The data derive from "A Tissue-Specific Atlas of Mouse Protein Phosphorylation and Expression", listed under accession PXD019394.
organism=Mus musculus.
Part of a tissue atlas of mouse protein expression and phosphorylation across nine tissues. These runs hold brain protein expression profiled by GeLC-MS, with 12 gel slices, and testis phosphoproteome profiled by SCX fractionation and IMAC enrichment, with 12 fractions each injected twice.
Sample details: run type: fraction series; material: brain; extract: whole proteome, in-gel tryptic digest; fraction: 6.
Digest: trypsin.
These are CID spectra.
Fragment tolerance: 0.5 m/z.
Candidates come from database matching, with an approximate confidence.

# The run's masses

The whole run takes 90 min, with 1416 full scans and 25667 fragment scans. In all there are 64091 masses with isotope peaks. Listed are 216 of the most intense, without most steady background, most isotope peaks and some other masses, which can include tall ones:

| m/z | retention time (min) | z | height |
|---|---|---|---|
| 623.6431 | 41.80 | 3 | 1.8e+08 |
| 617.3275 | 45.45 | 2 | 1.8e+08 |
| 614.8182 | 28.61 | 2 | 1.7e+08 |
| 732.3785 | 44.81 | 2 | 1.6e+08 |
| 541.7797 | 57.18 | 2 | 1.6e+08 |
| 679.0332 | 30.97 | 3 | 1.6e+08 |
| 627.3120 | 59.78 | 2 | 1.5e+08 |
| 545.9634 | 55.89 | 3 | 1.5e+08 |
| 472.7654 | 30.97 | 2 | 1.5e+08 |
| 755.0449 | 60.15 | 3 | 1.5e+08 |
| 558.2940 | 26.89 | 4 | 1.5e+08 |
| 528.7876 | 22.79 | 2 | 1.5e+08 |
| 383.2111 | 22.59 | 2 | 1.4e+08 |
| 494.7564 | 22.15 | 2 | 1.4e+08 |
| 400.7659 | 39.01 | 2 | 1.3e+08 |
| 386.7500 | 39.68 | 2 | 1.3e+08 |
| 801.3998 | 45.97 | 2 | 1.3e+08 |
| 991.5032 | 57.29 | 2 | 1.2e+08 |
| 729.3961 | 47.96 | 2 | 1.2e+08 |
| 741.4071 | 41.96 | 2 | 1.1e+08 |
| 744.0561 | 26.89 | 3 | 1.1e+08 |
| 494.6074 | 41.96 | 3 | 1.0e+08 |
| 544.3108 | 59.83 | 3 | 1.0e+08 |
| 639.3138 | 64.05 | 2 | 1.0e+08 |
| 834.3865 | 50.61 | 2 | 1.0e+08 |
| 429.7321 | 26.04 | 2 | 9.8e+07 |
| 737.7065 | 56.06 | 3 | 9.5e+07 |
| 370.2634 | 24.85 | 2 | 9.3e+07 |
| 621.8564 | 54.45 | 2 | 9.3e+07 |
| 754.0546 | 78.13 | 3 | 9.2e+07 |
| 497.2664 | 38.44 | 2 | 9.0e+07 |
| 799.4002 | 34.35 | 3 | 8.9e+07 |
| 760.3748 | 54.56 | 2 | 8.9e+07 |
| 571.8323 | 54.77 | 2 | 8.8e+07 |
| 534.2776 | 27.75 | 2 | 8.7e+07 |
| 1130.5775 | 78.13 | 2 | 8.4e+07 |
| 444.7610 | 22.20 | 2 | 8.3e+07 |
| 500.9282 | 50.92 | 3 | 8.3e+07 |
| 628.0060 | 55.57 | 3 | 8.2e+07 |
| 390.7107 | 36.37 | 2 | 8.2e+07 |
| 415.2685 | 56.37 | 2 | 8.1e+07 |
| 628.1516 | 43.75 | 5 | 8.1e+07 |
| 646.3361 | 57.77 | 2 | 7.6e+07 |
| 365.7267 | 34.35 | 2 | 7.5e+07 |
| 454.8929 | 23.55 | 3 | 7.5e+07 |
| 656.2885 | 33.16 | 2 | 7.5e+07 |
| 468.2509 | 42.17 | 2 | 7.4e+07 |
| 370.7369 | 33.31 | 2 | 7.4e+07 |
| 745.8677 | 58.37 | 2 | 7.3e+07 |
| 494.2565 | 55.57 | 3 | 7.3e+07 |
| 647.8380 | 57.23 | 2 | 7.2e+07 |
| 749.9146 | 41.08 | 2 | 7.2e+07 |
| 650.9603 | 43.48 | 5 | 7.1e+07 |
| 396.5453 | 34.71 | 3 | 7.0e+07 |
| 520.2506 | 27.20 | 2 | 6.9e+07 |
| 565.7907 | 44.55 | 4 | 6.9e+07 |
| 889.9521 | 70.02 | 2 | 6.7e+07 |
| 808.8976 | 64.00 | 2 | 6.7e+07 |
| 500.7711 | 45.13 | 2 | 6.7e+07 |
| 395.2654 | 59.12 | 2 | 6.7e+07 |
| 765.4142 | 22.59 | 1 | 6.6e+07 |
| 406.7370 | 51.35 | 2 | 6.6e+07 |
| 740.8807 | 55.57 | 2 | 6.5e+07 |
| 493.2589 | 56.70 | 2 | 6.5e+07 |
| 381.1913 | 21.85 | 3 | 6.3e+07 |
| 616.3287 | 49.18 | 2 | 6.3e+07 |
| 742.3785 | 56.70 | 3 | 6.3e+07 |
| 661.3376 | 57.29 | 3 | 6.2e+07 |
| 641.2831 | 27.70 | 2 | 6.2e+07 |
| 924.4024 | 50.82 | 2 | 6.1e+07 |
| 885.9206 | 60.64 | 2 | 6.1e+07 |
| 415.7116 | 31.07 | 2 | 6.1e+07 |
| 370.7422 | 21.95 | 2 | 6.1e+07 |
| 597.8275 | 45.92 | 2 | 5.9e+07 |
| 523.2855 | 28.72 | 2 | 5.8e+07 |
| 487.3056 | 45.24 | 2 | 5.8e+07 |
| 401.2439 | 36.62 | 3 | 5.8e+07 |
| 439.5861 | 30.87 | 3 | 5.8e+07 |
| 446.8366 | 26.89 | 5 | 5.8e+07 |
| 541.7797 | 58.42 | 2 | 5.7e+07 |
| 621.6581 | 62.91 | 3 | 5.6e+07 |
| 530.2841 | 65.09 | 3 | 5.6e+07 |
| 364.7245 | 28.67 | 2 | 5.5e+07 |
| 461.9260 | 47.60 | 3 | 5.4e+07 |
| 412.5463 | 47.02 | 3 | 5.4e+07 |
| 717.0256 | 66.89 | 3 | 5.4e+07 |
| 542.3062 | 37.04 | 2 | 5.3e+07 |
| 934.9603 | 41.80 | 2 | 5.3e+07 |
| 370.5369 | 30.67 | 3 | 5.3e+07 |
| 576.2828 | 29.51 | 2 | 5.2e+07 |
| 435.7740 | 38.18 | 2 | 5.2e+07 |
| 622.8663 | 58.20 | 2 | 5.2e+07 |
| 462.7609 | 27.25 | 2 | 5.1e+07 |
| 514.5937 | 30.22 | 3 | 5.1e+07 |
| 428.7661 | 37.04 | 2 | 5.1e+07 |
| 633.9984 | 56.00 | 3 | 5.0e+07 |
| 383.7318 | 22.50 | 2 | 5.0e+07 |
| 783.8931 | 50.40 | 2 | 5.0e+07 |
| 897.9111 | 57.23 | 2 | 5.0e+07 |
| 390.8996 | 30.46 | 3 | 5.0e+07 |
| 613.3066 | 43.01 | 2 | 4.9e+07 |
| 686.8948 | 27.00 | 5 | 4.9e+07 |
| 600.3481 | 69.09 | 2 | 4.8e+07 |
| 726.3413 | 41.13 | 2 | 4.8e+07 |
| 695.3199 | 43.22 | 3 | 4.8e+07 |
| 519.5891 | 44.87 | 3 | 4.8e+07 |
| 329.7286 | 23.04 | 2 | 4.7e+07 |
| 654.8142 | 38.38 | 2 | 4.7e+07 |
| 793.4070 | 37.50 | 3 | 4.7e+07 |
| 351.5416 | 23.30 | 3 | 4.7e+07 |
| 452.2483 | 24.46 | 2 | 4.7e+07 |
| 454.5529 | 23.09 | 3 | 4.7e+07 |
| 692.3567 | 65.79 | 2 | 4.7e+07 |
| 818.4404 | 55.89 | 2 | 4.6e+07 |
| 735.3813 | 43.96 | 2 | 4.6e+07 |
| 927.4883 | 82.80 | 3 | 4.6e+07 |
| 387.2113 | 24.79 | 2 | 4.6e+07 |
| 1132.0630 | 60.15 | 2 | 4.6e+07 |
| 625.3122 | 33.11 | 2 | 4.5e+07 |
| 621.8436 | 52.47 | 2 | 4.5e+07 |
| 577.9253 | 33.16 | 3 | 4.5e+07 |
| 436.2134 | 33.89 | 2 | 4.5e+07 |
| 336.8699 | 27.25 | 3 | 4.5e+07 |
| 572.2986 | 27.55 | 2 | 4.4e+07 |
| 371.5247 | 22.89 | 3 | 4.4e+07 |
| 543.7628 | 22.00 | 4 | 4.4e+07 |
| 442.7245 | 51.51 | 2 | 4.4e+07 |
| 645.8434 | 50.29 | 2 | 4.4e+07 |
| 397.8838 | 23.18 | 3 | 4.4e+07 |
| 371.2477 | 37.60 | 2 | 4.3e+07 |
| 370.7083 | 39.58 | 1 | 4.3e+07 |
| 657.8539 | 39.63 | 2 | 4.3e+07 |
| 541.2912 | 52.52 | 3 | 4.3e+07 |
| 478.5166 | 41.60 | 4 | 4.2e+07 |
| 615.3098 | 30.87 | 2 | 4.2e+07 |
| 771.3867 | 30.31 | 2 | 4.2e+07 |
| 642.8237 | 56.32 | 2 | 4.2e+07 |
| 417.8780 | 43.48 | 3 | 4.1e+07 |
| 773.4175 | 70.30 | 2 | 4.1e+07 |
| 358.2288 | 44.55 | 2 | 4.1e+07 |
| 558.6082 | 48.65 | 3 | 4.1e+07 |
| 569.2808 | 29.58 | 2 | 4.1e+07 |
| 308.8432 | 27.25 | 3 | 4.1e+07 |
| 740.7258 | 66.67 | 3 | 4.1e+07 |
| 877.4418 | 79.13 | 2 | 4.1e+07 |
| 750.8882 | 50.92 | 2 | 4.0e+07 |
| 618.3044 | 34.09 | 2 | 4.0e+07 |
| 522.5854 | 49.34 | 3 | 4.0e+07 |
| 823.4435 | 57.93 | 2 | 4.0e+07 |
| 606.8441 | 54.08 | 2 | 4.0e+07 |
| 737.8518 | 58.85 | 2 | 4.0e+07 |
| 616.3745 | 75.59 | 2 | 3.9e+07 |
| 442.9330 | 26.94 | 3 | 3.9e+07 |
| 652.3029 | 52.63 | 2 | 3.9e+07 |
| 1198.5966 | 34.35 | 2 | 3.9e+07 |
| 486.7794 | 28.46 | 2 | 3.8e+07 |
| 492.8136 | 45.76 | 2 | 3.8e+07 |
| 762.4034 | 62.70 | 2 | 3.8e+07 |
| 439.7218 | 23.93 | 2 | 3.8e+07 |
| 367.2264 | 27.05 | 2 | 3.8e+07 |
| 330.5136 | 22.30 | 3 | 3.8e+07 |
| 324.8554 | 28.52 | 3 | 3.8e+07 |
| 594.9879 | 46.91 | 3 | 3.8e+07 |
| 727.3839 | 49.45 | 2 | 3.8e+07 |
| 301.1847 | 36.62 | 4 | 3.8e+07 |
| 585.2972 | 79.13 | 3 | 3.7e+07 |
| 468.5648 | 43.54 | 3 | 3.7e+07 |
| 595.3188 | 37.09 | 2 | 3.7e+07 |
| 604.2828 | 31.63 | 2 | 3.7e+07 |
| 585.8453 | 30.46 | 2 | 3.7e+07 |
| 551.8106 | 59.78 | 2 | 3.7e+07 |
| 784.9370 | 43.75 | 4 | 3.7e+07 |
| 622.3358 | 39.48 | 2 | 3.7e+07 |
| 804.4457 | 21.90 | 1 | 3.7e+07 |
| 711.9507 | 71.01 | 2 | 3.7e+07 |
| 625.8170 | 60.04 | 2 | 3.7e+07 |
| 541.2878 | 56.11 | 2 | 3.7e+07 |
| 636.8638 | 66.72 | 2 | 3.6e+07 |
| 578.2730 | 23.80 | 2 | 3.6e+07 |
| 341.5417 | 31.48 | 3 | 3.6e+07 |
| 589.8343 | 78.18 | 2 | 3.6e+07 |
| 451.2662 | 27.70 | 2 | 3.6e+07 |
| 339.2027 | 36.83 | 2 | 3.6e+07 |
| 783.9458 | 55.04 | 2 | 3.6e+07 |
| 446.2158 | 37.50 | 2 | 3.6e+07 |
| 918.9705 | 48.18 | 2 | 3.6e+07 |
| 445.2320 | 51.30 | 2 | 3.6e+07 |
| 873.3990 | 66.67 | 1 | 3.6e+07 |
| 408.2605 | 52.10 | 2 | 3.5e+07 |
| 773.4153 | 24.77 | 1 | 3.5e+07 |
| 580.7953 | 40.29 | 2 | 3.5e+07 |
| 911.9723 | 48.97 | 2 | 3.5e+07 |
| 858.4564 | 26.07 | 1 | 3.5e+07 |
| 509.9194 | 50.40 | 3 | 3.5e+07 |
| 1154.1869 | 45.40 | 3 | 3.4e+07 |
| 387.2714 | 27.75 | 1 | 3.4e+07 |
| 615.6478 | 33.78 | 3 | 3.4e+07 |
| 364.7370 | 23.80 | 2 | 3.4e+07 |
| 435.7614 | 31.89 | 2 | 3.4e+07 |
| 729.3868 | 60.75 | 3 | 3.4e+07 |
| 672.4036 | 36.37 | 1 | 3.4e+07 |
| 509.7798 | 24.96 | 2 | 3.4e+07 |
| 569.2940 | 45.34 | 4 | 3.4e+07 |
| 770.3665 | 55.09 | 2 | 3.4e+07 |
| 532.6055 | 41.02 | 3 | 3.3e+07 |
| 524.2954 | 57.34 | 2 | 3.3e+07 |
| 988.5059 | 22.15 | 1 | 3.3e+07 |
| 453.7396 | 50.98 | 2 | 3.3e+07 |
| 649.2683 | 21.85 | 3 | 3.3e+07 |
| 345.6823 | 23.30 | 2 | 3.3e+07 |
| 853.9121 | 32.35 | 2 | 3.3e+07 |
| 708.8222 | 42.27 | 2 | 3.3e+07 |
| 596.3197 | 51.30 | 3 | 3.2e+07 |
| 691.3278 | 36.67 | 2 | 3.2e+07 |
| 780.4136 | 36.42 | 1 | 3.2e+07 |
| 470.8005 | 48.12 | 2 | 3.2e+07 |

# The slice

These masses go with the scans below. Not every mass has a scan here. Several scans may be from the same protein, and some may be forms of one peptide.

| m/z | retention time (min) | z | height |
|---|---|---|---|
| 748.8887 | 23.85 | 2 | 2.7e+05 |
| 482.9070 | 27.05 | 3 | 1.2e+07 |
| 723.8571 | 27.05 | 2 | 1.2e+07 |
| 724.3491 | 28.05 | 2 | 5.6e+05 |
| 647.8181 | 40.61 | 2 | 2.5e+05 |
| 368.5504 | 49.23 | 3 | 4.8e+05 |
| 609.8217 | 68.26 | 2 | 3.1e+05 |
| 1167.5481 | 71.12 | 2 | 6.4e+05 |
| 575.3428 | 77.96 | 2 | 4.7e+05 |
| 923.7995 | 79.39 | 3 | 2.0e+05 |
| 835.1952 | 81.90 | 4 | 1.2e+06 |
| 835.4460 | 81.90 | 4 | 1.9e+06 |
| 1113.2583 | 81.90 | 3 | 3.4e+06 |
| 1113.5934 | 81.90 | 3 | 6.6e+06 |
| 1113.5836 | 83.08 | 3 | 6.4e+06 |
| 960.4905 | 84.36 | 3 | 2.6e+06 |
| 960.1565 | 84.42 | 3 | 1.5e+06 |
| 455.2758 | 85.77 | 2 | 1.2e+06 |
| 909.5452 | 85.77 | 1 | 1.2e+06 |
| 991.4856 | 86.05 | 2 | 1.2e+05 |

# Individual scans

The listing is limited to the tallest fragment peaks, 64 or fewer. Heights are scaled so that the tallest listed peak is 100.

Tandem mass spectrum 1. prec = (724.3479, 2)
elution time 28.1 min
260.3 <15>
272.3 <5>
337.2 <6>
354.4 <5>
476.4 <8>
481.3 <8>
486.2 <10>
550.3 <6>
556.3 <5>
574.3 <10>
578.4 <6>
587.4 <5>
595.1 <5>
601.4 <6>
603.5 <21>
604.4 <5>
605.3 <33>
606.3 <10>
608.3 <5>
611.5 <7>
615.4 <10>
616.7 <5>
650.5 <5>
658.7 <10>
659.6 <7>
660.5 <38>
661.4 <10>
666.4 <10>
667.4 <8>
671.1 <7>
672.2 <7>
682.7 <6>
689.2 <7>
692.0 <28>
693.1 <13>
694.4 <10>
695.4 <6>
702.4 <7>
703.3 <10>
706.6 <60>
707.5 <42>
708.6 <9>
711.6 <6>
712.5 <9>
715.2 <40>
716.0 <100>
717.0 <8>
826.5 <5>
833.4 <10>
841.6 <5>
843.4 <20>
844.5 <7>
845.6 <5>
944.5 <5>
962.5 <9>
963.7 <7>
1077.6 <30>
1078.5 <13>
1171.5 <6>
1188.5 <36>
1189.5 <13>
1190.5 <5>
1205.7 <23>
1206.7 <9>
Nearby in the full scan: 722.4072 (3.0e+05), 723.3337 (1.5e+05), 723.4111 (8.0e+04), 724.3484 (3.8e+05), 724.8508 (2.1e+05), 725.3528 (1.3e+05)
Best match: NQKDEIN[Deamidated]ETDLK, 0.99
Source protein: Amino acid transporter heavy chain SLC3A2 (Slc3a2, P10852)
Ions assigned: precursor-H2O 2+ = 715.2; b10 = 1188.5; y5 = 605.3; y9 = 1077.6; y10 = 1205.7; y10 2+ = 603.5; b7 = 843.4; y2 = 260.3; b10 isotope = 1189.5; y9 isotope = 1078.5; y6-NH3 = 703.3; y7 = 833.4; y5 isotope = 606.3; b5 = 615.4; b4 = 486.2; y10 isotope = 1206.7; y8 = 962.5; y4 = 476.4; y6-H2O = 702.4; b7 isotope = 844.5; b10-NH3 = 1171.5; b7-NH3 = 826.5; b3-NH3 = 354.4

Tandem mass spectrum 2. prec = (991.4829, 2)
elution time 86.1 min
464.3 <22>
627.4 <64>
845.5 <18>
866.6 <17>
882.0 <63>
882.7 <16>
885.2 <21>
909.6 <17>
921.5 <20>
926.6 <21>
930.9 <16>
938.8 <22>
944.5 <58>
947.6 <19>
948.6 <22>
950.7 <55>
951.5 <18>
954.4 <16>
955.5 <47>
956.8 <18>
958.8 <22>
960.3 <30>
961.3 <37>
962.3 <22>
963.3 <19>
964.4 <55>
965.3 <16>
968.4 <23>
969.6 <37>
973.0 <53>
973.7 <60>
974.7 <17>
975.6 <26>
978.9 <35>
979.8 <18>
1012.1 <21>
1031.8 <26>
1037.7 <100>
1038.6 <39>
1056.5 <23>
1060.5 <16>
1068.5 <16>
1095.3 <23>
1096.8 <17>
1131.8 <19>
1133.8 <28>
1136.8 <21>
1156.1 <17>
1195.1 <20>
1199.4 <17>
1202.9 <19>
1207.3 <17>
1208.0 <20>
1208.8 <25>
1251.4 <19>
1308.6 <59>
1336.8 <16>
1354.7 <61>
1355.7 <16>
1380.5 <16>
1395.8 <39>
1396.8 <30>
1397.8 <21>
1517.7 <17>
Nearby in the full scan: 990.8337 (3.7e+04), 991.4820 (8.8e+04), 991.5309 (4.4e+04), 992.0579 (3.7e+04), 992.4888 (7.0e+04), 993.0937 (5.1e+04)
Best match: AFFGYSGDVSPLIYWMK selected as M+1, 0.99
Source protein: Interleukin-1 receptor accessory protein-like 1 (Il1rapl1, P59823)
Ions assigned: y8 = 1037.7; y4 = 627.4; y15 2+ = 882.0; b13 = 1354.7; y11 = 1308.6; b9 = 944.5; y7 = 950.7; y16 2+ = 955.5; y8 isotope = 1038.6; y12 = 1395.8; y12 isotope = 1396.8; y3 = 464.3; b9-H2O = 926.6; y9 = 1136.8; y7 isotope = 951.5; b8 = 845.5; b14 = 1517.7; b13-H2O = 1336.8; b13 isotope = 1355.7

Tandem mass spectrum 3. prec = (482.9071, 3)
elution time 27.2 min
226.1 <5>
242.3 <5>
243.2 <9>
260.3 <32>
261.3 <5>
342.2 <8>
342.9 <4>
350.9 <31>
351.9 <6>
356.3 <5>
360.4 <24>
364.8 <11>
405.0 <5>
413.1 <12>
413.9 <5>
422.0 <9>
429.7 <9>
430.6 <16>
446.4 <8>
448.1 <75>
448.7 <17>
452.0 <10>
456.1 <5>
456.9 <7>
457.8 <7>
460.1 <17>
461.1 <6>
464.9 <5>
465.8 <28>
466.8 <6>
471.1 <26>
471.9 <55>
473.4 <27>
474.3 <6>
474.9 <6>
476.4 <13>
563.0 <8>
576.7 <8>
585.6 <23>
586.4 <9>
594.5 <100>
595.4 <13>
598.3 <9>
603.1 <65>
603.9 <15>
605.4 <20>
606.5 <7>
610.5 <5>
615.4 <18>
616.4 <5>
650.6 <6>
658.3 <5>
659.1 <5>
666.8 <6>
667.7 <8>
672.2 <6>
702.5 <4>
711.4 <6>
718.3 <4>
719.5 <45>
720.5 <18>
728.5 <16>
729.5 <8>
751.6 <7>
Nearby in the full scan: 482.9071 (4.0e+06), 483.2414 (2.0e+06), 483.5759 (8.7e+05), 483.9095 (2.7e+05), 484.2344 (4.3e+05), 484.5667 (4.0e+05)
Compared with scan 1, the neutral mass is about 0.98 Da lighter. Shared peaks include that scan's b5, y2, y4, y5 and y10 2+.
Best match: NQKDEINETDLK, 0.99
Source protein: Amino acid transporter heavy chain SLC3A2 (Slc3a2, P10852)
Ions assigned: b10 2+ = 594.5; y10 2+ = 603.1; y6 = 719.5; y2 = 260.3; y6 2+ = 360.4; b10-H2O 2+ = 585.6; y5 = 605.4; b5 = 615.4; y6 isotope = 720.5; b6 = 728.5; y4 = 476.4; b6 2+ = 364.8; b7 2+ = 422.0; b2 = 243.2; b5-NH3 = 598.3; b6 isotope = 729.5; y5 isotope = 606.5; b5 isotope = 616.4; y2-H2O = 242.3; b2-NH3 = 226.1

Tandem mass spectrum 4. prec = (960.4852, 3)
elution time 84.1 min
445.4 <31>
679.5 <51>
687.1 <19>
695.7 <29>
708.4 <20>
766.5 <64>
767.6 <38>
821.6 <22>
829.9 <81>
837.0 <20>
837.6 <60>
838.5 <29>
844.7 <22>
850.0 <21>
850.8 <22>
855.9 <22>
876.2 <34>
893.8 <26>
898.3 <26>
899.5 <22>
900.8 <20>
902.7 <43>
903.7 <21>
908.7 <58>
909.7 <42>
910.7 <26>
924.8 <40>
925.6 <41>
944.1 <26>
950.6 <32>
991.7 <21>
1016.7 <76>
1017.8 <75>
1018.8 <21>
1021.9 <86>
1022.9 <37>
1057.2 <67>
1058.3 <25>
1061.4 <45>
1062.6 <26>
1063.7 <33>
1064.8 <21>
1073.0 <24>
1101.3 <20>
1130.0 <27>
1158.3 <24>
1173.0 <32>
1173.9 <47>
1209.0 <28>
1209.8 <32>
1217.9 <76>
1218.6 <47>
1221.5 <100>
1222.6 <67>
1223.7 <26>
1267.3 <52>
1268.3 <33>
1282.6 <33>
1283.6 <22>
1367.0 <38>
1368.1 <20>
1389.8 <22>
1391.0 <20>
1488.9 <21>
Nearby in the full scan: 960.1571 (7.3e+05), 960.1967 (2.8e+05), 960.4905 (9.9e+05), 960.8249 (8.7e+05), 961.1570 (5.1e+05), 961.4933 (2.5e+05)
Best match: none found

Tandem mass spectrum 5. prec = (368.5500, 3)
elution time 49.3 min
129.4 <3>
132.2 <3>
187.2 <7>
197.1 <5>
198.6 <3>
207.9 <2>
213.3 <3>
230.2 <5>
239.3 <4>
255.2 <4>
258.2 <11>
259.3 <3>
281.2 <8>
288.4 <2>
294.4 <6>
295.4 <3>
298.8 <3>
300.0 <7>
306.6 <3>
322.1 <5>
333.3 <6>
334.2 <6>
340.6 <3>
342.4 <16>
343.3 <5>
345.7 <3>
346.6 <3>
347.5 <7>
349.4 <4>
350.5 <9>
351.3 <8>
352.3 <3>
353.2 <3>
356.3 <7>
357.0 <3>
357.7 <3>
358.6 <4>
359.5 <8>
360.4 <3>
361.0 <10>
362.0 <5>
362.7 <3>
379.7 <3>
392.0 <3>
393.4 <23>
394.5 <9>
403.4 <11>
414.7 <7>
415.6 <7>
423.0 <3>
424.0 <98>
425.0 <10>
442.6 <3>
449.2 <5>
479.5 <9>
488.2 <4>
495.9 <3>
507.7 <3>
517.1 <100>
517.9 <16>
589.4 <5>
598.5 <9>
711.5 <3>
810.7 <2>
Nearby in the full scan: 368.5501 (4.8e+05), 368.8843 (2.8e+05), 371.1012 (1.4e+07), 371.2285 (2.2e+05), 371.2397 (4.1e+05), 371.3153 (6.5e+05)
Best match: AWRPSIVFK, 0.99
Source protein: Interleukin-1 receptor accessory protein-like 1 (Il1rapl1, P59823)
Ions assigned: y8 2+ = 517.1; y7 2+ = 424.0; y3 = 393.4; b2 = 258.2; b8 2+ = 479.5; b5 = 598.5; y3 isotope = 394.5; b6 2+ = 356.3; y2 = 294.4; a2 = 230.2; b6 = 711.5; b7 = 810.7

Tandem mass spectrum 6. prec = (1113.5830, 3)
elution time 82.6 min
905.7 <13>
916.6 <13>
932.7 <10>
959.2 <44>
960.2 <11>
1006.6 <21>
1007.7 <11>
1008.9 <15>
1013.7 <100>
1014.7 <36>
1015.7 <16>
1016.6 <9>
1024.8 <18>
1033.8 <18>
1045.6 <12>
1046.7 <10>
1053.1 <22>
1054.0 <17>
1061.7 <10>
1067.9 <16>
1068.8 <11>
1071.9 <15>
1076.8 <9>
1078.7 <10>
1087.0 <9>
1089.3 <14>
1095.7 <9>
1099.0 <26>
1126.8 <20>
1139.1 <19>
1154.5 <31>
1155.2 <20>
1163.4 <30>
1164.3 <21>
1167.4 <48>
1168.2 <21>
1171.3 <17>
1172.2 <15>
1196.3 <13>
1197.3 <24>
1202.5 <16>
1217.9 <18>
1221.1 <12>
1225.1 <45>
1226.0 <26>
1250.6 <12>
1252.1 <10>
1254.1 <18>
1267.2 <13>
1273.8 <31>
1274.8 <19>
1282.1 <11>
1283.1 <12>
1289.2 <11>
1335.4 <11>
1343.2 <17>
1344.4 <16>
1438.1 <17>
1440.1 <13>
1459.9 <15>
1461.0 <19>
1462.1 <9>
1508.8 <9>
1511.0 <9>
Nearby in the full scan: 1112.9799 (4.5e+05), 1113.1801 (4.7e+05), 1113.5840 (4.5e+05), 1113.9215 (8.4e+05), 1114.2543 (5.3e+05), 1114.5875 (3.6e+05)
Best match: SIHIILDLTPNYQGQN[Deamidated]AWFLPAQADIVATK, 0.50 / SIHIILDLTPNYQGQ[Deamidated]NAWFLPAQADIVATK, 0.25 / SIHIILDLTPNYQ[Deamidated]GQNAWFLPAQADIVATK, 0.05 / SIHIILDLTPN[Deamidated]YQGQNAWFLPAQADIVATK, 0.05
These differ only in where the modification sits.
Source protein: Amino acid transporter heavy chain SLC3A2 (Slc3a2, P10852)
Ions assigned (top candidate): y10 = 1013.7; y21 2+ = 1167.4; y10 isotope = 1014.7; y12 = 1273.8; b9 = 1006.6; y11 = 1126.8; y12 isotope = 1274.8; b18 2+ = 1033.8; y22 2+ or b11 = 1217.9; y13 = 1459.9; b8 = 905.7; b9 isotope = 1007.7; y19 2+ = 1061.7; b27 2+ = 1511.0; b13 = 1508.8

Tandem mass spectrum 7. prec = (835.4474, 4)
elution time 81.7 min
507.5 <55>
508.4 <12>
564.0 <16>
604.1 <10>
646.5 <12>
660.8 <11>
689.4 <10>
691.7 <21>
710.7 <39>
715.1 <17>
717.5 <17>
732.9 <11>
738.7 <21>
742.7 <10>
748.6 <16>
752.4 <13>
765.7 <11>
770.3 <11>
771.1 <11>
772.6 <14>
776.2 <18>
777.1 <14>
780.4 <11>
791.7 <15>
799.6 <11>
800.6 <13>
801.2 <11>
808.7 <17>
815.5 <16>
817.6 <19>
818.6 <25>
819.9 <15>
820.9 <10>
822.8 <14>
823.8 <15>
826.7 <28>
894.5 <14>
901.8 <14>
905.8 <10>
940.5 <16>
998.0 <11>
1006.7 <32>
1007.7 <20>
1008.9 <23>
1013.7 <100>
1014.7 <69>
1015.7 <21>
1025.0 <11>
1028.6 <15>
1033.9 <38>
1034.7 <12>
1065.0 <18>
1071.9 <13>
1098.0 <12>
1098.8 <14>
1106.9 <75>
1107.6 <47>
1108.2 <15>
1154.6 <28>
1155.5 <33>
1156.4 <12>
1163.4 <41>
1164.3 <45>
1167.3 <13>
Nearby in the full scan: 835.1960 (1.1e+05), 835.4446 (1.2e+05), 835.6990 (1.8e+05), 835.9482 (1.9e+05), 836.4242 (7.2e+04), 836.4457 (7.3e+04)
Best match: SIHIILDLTPN[Deamidated]YQGQNAWFLPAQADIVATK, 0.25 / SIHIILDLTPNYQGQNAWFLPAQADIVATK selected as M+1, 0.20 / SIHIILDLTPNYQGQN[Deamidated]AWFLPAQADIVATK, 0.15 / SIHIILDLTPNYQ[Deamidated]GQNAWFLPAQADIVATK, 0.10
Source protein: Amino acid transporter heavy chain SLC3A2 (Slc3a2, P10852), if the peptide is right
Ions assigned (top candidate): y10 = 1013.7; b19 2+ = 1106.9; y10 isotope = 1014.7; y10 2+ = 507.5; b18 2+ = 1033.9; b9 = 1006.7; b12 2+ = 691.7; b9 isotope = 1007.7; y7 = 717.5; b17 2+ = 940.5; y21 2+ = 1167.3; y6 = 646.5

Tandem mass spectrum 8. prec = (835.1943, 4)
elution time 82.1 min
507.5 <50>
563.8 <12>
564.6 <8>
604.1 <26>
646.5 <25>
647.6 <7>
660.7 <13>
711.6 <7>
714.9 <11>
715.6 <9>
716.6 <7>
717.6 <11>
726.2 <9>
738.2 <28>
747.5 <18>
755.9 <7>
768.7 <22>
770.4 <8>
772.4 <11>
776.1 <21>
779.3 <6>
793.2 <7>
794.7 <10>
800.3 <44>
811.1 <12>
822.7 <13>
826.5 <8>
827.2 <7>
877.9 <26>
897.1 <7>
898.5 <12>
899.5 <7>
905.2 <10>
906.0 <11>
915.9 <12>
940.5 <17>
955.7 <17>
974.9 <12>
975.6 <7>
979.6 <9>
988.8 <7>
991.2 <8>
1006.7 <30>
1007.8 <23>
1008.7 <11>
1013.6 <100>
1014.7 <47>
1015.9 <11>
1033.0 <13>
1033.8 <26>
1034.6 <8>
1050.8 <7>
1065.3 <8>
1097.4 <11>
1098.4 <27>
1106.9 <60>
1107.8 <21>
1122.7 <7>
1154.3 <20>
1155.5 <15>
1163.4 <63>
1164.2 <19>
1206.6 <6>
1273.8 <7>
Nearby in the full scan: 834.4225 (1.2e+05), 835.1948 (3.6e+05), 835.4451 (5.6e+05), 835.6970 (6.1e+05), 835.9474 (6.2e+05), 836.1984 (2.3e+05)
Best match: SIHIILDLTPNYQGQNAWFLPAQADIVATK, 0.90
Source protein: Amino acid transporter heavy chain SLC3A2 (Slc3a2, P10852)
Ions assigned: y10 = 1013.6; b20 2+ = 1163.4; b19 2+ = 1106.9; y10 2+ = 507.5; y10 isotope = 1014.7; b9 = 1006.7; y6 = 646.5; b9 isotope = 1007.8; b20-H2O 2+ = 1154.3; b18 2+ = 1033.0; y17 2+ = 915.9; y7 = 717.6; y18 2+ = 979.6; y6 isotope = 647.6; b9-H2O = 988.8

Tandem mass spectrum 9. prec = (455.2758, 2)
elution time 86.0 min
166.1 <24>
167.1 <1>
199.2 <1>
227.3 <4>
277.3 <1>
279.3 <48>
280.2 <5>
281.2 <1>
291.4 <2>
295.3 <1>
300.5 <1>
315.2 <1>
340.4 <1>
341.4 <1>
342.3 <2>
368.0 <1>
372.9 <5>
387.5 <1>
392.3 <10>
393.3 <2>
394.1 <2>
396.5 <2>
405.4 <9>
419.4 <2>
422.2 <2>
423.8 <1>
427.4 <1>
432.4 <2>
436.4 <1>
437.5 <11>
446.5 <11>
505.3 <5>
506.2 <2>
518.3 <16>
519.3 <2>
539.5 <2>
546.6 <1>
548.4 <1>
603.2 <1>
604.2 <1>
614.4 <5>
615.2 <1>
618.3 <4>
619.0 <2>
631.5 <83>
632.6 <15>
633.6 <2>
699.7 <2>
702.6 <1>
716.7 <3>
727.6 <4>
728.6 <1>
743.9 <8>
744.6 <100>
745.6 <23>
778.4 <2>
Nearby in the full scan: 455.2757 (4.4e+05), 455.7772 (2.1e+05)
Best match: LYQLLLF, 0.99
Source protein: Amino acid transporter heavy chain SLC3A2 (Slc3a2, P10852)
Ions assigned: b6 = 744.6; b5 = 631.5; y2 = 279.3; y1 = 166.1; b6 isotope = 745.6; b4 = 518.3; b5 isotope = 632.6; precursor-H2O 2+ = 446.5; y3 = 392.3; b3 = 405.4; y4 = 505.3; b5-NH3 = 614.4; b6-NH3 = 727.6; a6 = 716.7; y4 isotope = 506.2; y3 isotope = 393.3; b4 isotope = 519.3; b5-NH3 isotope = 615.2; b6-NH3 isotope = 728.6

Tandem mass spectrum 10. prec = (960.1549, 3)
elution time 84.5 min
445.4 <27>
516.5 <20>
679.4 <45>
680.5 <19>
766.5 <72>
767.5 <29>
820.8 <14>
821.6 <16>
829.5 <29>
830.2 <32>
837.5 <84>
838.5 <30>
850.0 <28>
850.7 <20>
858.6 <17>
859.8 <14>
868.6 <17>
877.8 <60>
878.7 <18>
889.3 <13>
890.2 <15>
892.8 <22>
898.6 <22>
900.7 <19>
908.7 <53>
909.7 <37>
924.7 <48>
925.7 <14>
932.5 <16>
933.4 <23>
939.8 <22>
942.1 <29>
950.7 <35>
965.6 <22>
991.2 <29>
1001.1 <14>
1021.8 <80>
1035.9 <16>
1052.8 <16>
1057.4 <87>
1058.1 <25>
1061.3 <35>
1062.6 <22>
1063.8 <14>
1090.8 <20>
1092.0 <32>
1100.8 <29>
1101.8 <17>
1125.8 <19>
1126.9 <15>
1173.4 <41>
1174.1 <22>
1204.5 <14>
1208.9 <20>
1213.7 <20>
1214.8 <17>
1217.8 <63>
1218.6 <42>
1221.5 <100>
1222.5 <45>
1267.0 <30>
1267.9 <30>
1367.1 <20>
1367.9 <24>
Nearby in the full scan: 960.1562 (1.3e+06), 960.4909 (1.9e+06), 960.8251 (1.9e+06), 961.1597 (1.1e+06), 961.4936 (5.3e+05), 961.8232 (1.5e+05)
Best match: EAILNDEIYC[Carbamidomethyl]PPETAVLLASYAVQAK, 0.90
Source protein: Radixin (Rdx, P26043)
Ions assigned: b10 = 1221.5; b19 2+ = 1057.4; y8 = 837.5; b18 2+ = 1021.8; y7 = 766.5; b22 2+ = 1217.8; b16 2+ = 908.7; b10 isotope = 1222.5; y6 = 679.4; b21-H2O 2+ = 1173.4; y9 = 950.7; y8 isotope = 838.5; y16 2+ = 829.5; b20 2+ = 1100.8; y18 2+ = 991.2; y7 isotope = 767.5; b15-H2O 2+ = 850.0; y4 = 445.4; b8 = 898.6; b25 2+ or y25-NH3 2+ = 1367.1; y5 = 516.5; y6 isotope = 680.5; y9-H2O = 932.5; b10-NH3 = 1204.5

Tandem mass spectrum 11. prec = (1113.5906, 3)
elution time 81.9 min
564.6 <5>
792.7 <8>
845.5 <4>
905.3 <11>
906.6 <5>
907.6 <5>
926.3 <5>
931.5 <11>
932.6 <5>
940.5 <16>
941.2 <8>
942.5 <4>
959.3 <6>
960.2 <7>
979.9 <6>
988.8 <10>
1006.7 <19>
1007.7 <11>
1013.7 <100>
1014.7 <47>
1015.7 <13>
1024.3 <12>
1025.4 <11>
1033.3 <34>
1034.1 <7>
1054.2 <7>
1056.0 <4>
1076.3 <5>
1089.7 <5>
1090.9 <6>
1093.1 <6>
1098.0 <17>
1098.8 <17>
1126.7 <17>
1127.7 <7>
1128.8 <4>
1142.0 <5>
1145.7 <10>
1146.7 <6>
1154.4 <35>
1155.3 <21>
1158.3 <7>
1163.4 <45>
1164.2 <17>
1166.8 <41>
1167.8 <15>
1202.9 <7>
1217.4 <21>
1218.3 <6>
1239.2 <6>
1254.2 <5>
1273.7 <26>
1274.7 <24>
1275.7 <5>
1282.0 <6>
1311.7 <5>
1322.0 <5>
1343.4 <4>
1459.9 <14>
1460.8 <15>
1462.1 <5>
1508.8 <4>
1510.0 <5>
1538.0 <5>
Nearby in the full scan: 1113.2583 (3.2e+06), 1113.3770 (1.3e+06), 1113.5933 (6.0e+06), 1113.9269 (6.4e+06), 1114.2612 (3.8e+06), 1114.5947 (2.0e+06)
Best match: SIHIILDLTPNYQGQNAWFLPAQADIVATK selected as M+1, 0.30 / SIHIILDLTPNYQGQN[Deamidated]AWFLPAQADIVATK, 0.20 / SIHIILDLTPN[Deamidated]YQGQNAWFLPAQADIVATK, 0.15 / SIHIILDLTPNYQGQ[Deamidated]NAWFLPAQADIVATK, 0.15
Source protein: Amino acid transporter heavy chain SLC3A2 (Slc3a2, P10852), if the peptide is right
Ions assigned (top candidate): y10 = 1013.7; y10 isotope = 1014.7; b20 2+ = 1163.4; y21 2+ = 1166.8; b20-H2O 2+ = 1154.4; b18 2+ = 1033.3; y12 or y23 2+ = 1273.7; y22 2+ = 1217.4; b9 = 1006.7; b19-H2O 2+ or b19-NH3 2+ = 1098.0; y11 = 1126.7; b17 2+ = 940.5; b26 2+ = 1460.8; y13 = 1459.9; b18-H2O 2+ = 1024.3; b9 isotope = 1007.7; b7 = 792.7; y11 isotope = 1127.7; y8 = 845.5; b13 = 1508.8

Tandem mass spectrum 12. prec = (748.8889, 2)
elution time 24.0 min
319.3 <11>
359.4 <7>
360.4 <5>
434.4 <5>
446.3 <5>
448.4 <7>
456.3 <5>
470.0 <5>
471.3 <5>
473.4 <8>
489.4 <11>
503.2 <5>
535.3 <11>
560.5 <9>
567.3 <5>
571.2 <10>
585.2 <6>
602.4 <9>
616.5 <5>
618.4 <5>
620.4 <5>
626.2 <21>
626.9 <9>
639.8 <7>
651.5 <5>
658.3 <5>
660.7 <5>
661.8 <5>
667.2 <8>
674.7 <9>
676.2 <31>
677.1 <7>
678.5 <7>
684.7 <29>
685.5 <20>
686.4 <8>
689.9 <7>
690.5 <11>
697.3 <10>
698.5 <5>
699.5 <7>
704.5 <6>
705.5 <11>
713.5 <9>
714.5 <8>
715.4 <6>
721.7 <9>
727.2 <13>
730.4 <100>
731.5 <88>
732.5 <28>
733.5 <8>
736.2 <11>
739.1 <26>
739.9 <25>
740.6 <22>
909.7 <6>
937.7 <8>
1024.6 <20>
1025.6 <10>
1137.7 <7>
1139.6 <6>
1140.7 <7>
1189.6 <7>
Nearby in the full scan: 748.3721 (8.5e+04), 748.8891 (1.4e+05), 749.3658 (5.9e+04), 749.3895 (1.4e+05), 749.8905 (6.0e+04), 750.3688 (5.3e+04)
Best match: KTQN[Deamidated]DVLHAENVK, 0.95
Source protein: Radixin (Rdx, P26043)
Ions assigned: b12 2+ or y12-H2O 2+ = 676.2; y9 = 1024.6; y4 = 489.4; y6 = 697.3; y9 isotope = 1025.6; b5-NH3 = 571.2; y5 = 560.5; b8 = 937.7; b4 = 473.4; b10 = 1137.7; y10 = 1139.6; b4-NH3 = 456.3; y4-H2O = 471.3

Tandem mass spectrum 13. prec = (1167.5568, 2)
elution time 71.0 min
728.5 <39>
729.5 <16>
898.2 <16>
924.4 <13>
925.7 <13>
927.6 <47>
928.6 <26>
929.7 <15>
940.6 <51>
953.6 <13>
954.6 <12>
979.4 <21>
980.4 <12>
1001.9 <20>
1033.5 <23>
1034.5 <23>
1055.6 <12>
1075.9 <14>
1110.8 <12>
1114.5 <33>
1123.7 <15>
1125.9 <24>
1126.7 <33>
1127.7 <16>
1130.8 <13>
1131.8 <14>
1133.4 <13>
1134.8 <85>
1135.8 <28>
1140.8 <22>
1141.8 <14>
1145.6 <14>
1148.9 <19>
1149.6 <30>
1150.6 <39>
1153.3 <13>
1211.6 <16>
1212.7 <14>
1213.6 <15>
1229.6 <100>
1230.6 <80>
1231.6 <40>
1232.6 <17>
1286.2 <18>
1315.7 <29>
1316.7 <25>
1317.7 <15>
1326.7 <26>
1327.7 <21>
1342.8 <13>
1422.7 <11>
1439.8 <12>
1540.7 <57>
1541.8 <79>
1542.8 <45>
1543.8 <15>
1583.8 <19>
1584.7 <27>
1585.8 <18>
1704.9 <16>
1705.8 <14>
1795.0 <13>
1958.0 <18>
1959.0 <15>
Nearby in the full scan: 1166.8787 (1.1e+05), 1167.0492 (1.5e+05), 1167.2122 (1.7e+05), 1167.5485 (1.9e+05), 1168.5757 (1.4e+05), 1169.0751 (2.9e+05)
Best match: TEDLSSNFLSLQEIQSAYC[Carbamidomethyl]K selected as M+1, 0.55 / ASLNGADIYSGC[Carbamidomethyl]C[Carbamidomethyl]TLKIEYAK, 0.10
More than one peptide fits the precursor and some of the fragments.
Source protein: Myotubularin-related protein 12 (Mtmr12, Q80TA6), if the peptide is right
Ions assigned (top candidate): y9 = 1126.7; y11 = 1326.7; a9 = 979.4; y11 isotope = 1327.7; y9 isotope = 1127.7; y12 = 1439.8; y12-NH3 = 1422.7

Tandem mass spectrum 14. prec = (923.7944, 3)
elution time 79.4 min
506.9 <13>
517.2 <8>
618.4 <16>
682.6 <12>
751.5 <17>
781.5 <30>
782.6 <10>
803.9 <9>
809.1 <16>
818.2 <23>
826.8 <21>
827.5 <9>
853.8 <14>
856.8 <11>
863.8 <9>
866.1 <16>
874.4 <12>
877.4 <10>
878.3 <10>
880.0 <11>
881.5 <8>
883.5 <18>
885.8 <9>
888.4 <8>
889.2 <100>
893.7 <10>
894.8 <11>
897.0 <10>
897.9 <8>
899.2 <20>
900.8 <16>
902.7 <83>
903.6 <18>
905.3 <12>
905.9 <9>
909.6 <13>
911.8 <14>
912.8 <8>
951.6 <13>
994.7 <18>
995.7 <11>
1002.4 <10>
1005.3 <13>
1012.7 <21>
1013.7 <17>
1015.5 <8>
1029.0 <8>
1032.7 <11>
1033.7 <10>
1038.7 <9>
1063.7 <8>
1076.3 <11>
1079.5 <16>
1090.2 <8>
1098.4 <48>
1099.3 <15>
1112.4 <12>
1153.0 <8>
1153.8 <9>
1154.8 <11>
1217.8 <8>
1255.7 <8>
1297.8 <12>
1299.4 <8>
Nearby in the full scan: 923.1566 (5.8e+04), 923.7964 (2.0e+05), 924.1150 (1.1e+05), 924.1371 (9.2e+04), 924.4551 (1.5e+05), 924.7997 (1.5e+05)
Best match: EEDSIWFRPTLLQDSGLYAC[Carbamidomethyl]VIR selected as M+1, 0.85 / EEDSIWFRPTLLQ[Deamidated]DSGLYAC[Carbamidomethyl]VIR, 0.05
The extra dalton could be deamidation or an isotope peak.
Source protein: Interleukin-1 receptor accessory protein-like 1 (Il1rapl1, P59823)
Ions assigned (top candidate): y18 2+ = 1098.4; y6 = 781.5; b17 2+ = 994.7; b14 2+ = 866.1; y5 = 618.4; y15 2+ = 853.8; b15 2+ = 909.6; y8 = 951.6; y17 2+ = 1005.3; b22 2+ = 1297.8; y19 2+ = 1154.8; b18 2+ = 1076.3; y6 isotope = 782.6; y10 = 1153.8; y9 = 1038.7; b8 = 1063.7; y21 2+ = 1255.7

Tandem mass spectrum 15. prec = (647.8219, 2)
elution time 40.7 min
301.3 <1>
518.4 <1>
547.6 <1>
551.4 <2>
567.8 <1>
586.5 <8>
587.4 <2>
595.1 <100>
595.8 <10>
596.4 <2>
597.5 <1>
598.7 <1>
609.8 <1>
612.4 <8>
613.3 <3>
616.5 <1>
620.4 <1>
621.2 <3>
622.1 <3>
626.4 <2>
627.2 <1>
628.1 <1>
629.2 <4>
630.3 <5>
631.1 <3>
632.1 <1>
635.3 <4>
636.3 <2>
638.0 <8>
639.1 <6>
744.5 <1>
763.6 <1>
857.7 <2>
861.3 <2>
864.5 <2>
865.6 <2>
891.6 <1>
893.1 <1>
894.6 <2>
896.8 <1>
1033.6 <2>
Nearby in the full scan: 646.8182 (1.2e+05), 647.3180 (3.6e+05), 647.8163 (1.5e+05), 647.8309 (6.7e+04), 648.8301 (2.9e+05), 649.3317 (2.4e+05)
Best match: TC[Carbamidomethyl]AAQLVSYPGK, 0.60
Source protein: Nuclear cap-binding protein subunit 1 (Ncbp1, Q3UYV9), if the peptide is right
Ions assigned: none

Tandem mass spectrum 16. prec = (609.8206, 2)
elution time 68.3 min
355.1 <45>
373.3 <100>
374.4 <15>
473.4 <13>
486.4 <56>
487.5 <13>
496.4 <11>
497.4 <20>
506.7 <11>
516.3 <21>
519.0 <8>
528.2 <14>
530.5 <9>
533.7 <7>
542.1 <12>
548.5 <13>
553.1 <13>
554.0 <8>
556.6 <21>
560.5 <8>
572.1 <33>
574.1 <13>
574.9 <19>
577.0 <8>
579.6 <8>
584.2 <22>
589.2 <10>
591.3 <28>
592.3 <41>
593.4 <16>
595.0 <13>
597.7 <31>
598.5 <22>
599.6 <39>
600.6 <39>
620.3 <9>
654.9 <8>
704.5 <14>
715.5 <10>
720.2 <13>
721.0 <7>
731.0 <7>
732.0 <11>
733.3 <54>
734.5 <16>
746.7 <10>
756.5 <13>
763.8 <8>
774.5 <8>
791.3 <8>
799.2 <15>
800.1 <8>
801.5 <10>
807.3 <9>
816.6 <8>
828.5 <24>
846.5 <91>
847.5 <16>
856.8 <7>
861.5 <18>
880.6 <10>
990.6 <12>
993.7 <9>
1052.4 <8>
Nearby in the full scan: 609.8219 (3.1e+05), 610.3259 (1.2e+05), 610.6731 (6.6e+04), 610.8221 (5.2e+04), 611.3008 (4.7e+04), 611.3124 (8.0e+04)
Best match: DIEDFLLPTR, 0.99
Source protein: Interleukin-1 receptor accessory protein-like 1 (Il1rapl1, P59823)
Ions assigned: y3 = 373.3; b7 = 846.5; y4 = 486.4; b6 = 733.3; precursor-H2O 2+ = 600.6; y5 = 599.6; b7-H2O = 828.5; y7 = 861.5; b7 isotope = 847.5; b6 isotope = 734.5; y3 isotope = 374.4; y4 isotope = 487.5; y8 = 990.6; b5 = 620.3

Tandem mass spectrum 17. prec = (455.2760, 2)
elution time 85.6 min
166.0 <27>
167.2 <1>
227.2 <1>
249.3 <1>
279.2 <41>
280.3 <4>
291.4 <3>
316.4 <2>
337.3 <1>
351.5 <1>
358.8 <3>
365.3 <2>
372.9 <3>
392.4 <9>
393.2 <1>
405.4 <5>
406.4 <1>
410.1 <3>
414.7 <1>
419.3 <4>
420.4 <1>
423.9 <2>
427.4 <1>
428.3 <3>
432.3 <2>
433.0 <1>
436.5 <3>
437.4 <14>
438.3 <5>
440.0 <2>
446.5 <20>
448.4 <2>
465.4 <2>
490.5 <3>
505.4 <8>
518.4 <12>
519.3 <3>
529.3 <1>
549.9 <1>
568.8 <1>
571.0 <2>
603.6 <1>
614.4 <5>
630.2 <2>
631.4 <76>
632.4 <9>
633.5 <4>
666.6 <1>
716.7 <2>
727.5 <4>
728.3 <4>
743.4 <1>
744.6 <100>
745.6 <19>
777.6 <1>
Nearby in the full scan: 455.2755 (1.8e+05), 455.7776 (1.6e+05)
Same precursor as scan 9 and at about the same time. Recurring here: that scan's b3, b4, b5, b6, y1, y2, y3 and y4.
Best match: LYQLLLF, 0.99
Source protein: Amino acid transporter heavy chain SLC3A2 (Slc3a2, P10852)
Ions assigned: b6 = 744.6; b5 = 631.4; y2 = 279.2; y1 = 166.0; precursor-H2O 2+ = 446.5; b6 isotope = 745.6; b4 = 518.4; y3 = 392.4; b5 isotope = 632.4; y4 = 505.4; b3 = 405.4; b5-NH3 = 614.4; b6-NH3 = 727.5; b4 isotope = 519.3; a4 = 490.5; y3 isotope = 393.2; b3 isotope = 406.4

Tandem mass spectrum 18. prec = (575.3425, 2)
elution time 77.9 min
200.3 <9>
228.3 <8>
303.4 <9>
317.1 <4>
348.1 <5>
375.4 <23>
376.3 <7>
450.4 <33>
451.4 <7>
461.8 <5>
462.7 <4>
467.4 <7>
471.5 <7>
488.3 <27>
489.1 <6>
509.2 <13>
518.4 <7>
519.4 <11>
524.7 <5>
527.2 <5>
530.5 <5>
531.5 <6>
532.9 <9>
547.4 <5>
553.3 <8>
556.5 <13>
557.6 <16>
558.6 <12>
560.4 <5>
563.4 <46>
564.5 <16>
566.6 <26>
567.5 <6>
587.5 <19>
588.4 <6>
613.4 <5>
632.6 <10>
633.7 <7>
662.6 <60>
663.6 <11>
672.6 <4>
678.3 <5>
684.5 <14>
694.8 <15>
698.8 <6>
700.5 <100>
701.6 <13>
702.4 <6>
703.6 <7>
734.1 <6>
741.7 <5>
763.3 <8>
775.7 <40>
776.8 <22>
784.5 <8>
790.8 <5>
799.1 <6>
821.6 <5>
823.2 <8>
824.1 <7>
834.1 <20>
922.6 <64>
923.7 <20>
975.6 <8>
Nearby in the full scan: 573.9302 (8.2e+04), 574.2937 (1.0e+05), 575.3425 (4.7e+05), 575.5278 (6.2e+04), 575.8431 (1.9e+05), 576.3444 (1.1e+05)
Best match: NLFLVIFQR, 0.99
Source protein: Nuclear cap-binding protein subunit 1 (Ncbp1, Q3UYV9)
Ions assigned: b6 = 700.5; y7 = 922.6; y5 = 662.6; y4 = 563.4; y6 = 775.7; y3 = 450.4; b4 = 488.3; precursor-H2O 2+ = 566.6; b3 = 375.4; y6 isotope = 776.8; y7 isotope = 923.7; b5 = 587.5; y4 isotope = 564.5; b6 isotope = 701.6; y5 isotope = 663.6; y2 = 303.4; a2 = 200.3; b2 = 228.3; b8 = 975.6; y3 isotope = 451.4; b3 isotope = 376.3; b4-NH3 = 471.5; y8 2+ = 518.4; b5 isotope = 588.4; b4 isotope = 489.1; a6 = 672.6

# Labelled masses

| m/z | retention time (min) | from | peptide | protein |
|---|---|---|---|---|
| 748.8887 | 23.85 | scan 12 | KTQN[Deamidated]DVLHAENVK | Rdx |
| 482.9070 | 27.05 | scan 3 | NQKDEINETDLK | Slc3a2 |
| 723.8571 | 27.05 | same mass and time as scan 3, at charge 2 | NQKDEINETDLK | Slc3a2 |
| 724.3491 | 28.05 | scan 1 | NQKDEIN[Deamidated]ETDLK | Slc3a2 |
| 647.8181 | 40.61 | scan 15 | TC[Carbamidomethyl]AAQLVSYPGK (uncertain) | Ncbp1, if the peptide is right |
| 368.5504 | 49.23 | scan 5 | AWRPSIVFK | Il1rapl1 |
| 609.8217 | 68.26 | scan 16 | DIEDFLLPTR | Il1rapl1 |
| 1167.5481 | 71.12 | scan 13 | TEDLSSNFLSLQEIQSAYC[Carbamidomethyl]K selected as M+1 (uncertain) | Mtmr12, if the peptide is right |
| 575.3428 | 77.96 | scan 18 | NLFLVIFQR | Ncbp1 |
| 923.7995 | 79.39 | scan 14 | EEDSIWFRPTLLQDSGLYAC[Carbamidomethyl]VIR selected as M+1 | Il1rapl1 |
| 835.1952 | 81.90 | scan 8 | SIHIILDLTPNYQGQNAWFLPAQADIVATK | Slc3a2 |
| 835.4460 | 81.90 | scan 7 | SIHIILDLTPN[Deamidated]YQGQNAWFLPAQADIVATK (only a guess) | Slc3a2, if the peptide is right |
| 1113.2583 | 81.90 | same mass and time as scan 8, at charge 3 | SIHIILDLTPNYQGQNAWFLPAQADIVATK | Slc3a2 |
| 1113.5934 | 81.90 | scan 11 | SIHIILDLTPNYQGQNAWFLPAQADIVATK selected as M+1 (only a guess) | Slc3a2, if the peptide is right |
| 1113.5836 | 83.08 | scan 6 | SIHIILDLTPNYQGQN[Deamidated]AWFLPAQADIVATK (site uncertain) | Slc3a2 |
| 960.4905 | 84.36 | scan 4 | unknown | - |
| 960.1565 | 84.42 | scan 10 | EAILNDEIYC[Carbamidomethyl]PPETAVLLASYAVQAK | Rdx |
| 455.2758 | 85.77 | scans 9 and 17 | LYQLLLF | Slc3a2 |
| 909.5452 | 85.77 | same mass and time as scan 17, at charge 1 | LYQLLLF | Slc3a2 |
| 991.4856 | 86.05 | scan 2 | AFFGYSGDVSPLIYWMK selected as M+1 | Il1rapl1 |

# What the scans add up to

- Scans 1, 3, 6, 8, 9 and 17: 3 peptides of Amino acid transporter heavy chain SLC3A2 (Slc3a2, P10852). These scans cover residues 160-171, 194-223 and 346-352 of its 526 residues. Scans 7 and 11 may belong here too.
- Scans 2, 5, 14 and 16: 4 peptides of Interleukin-1 receptor accessory protein-like 1 (Il1rapl1, P59823). These scans cover residues 99-121, 166-175, 189-197 and 269-285 of its 695 residues.
- Scans 10 and 12: 2 peptides of Radixin (Rdx, P26043). These scans cover residues 108-133 and 544-556 of its 583 residues.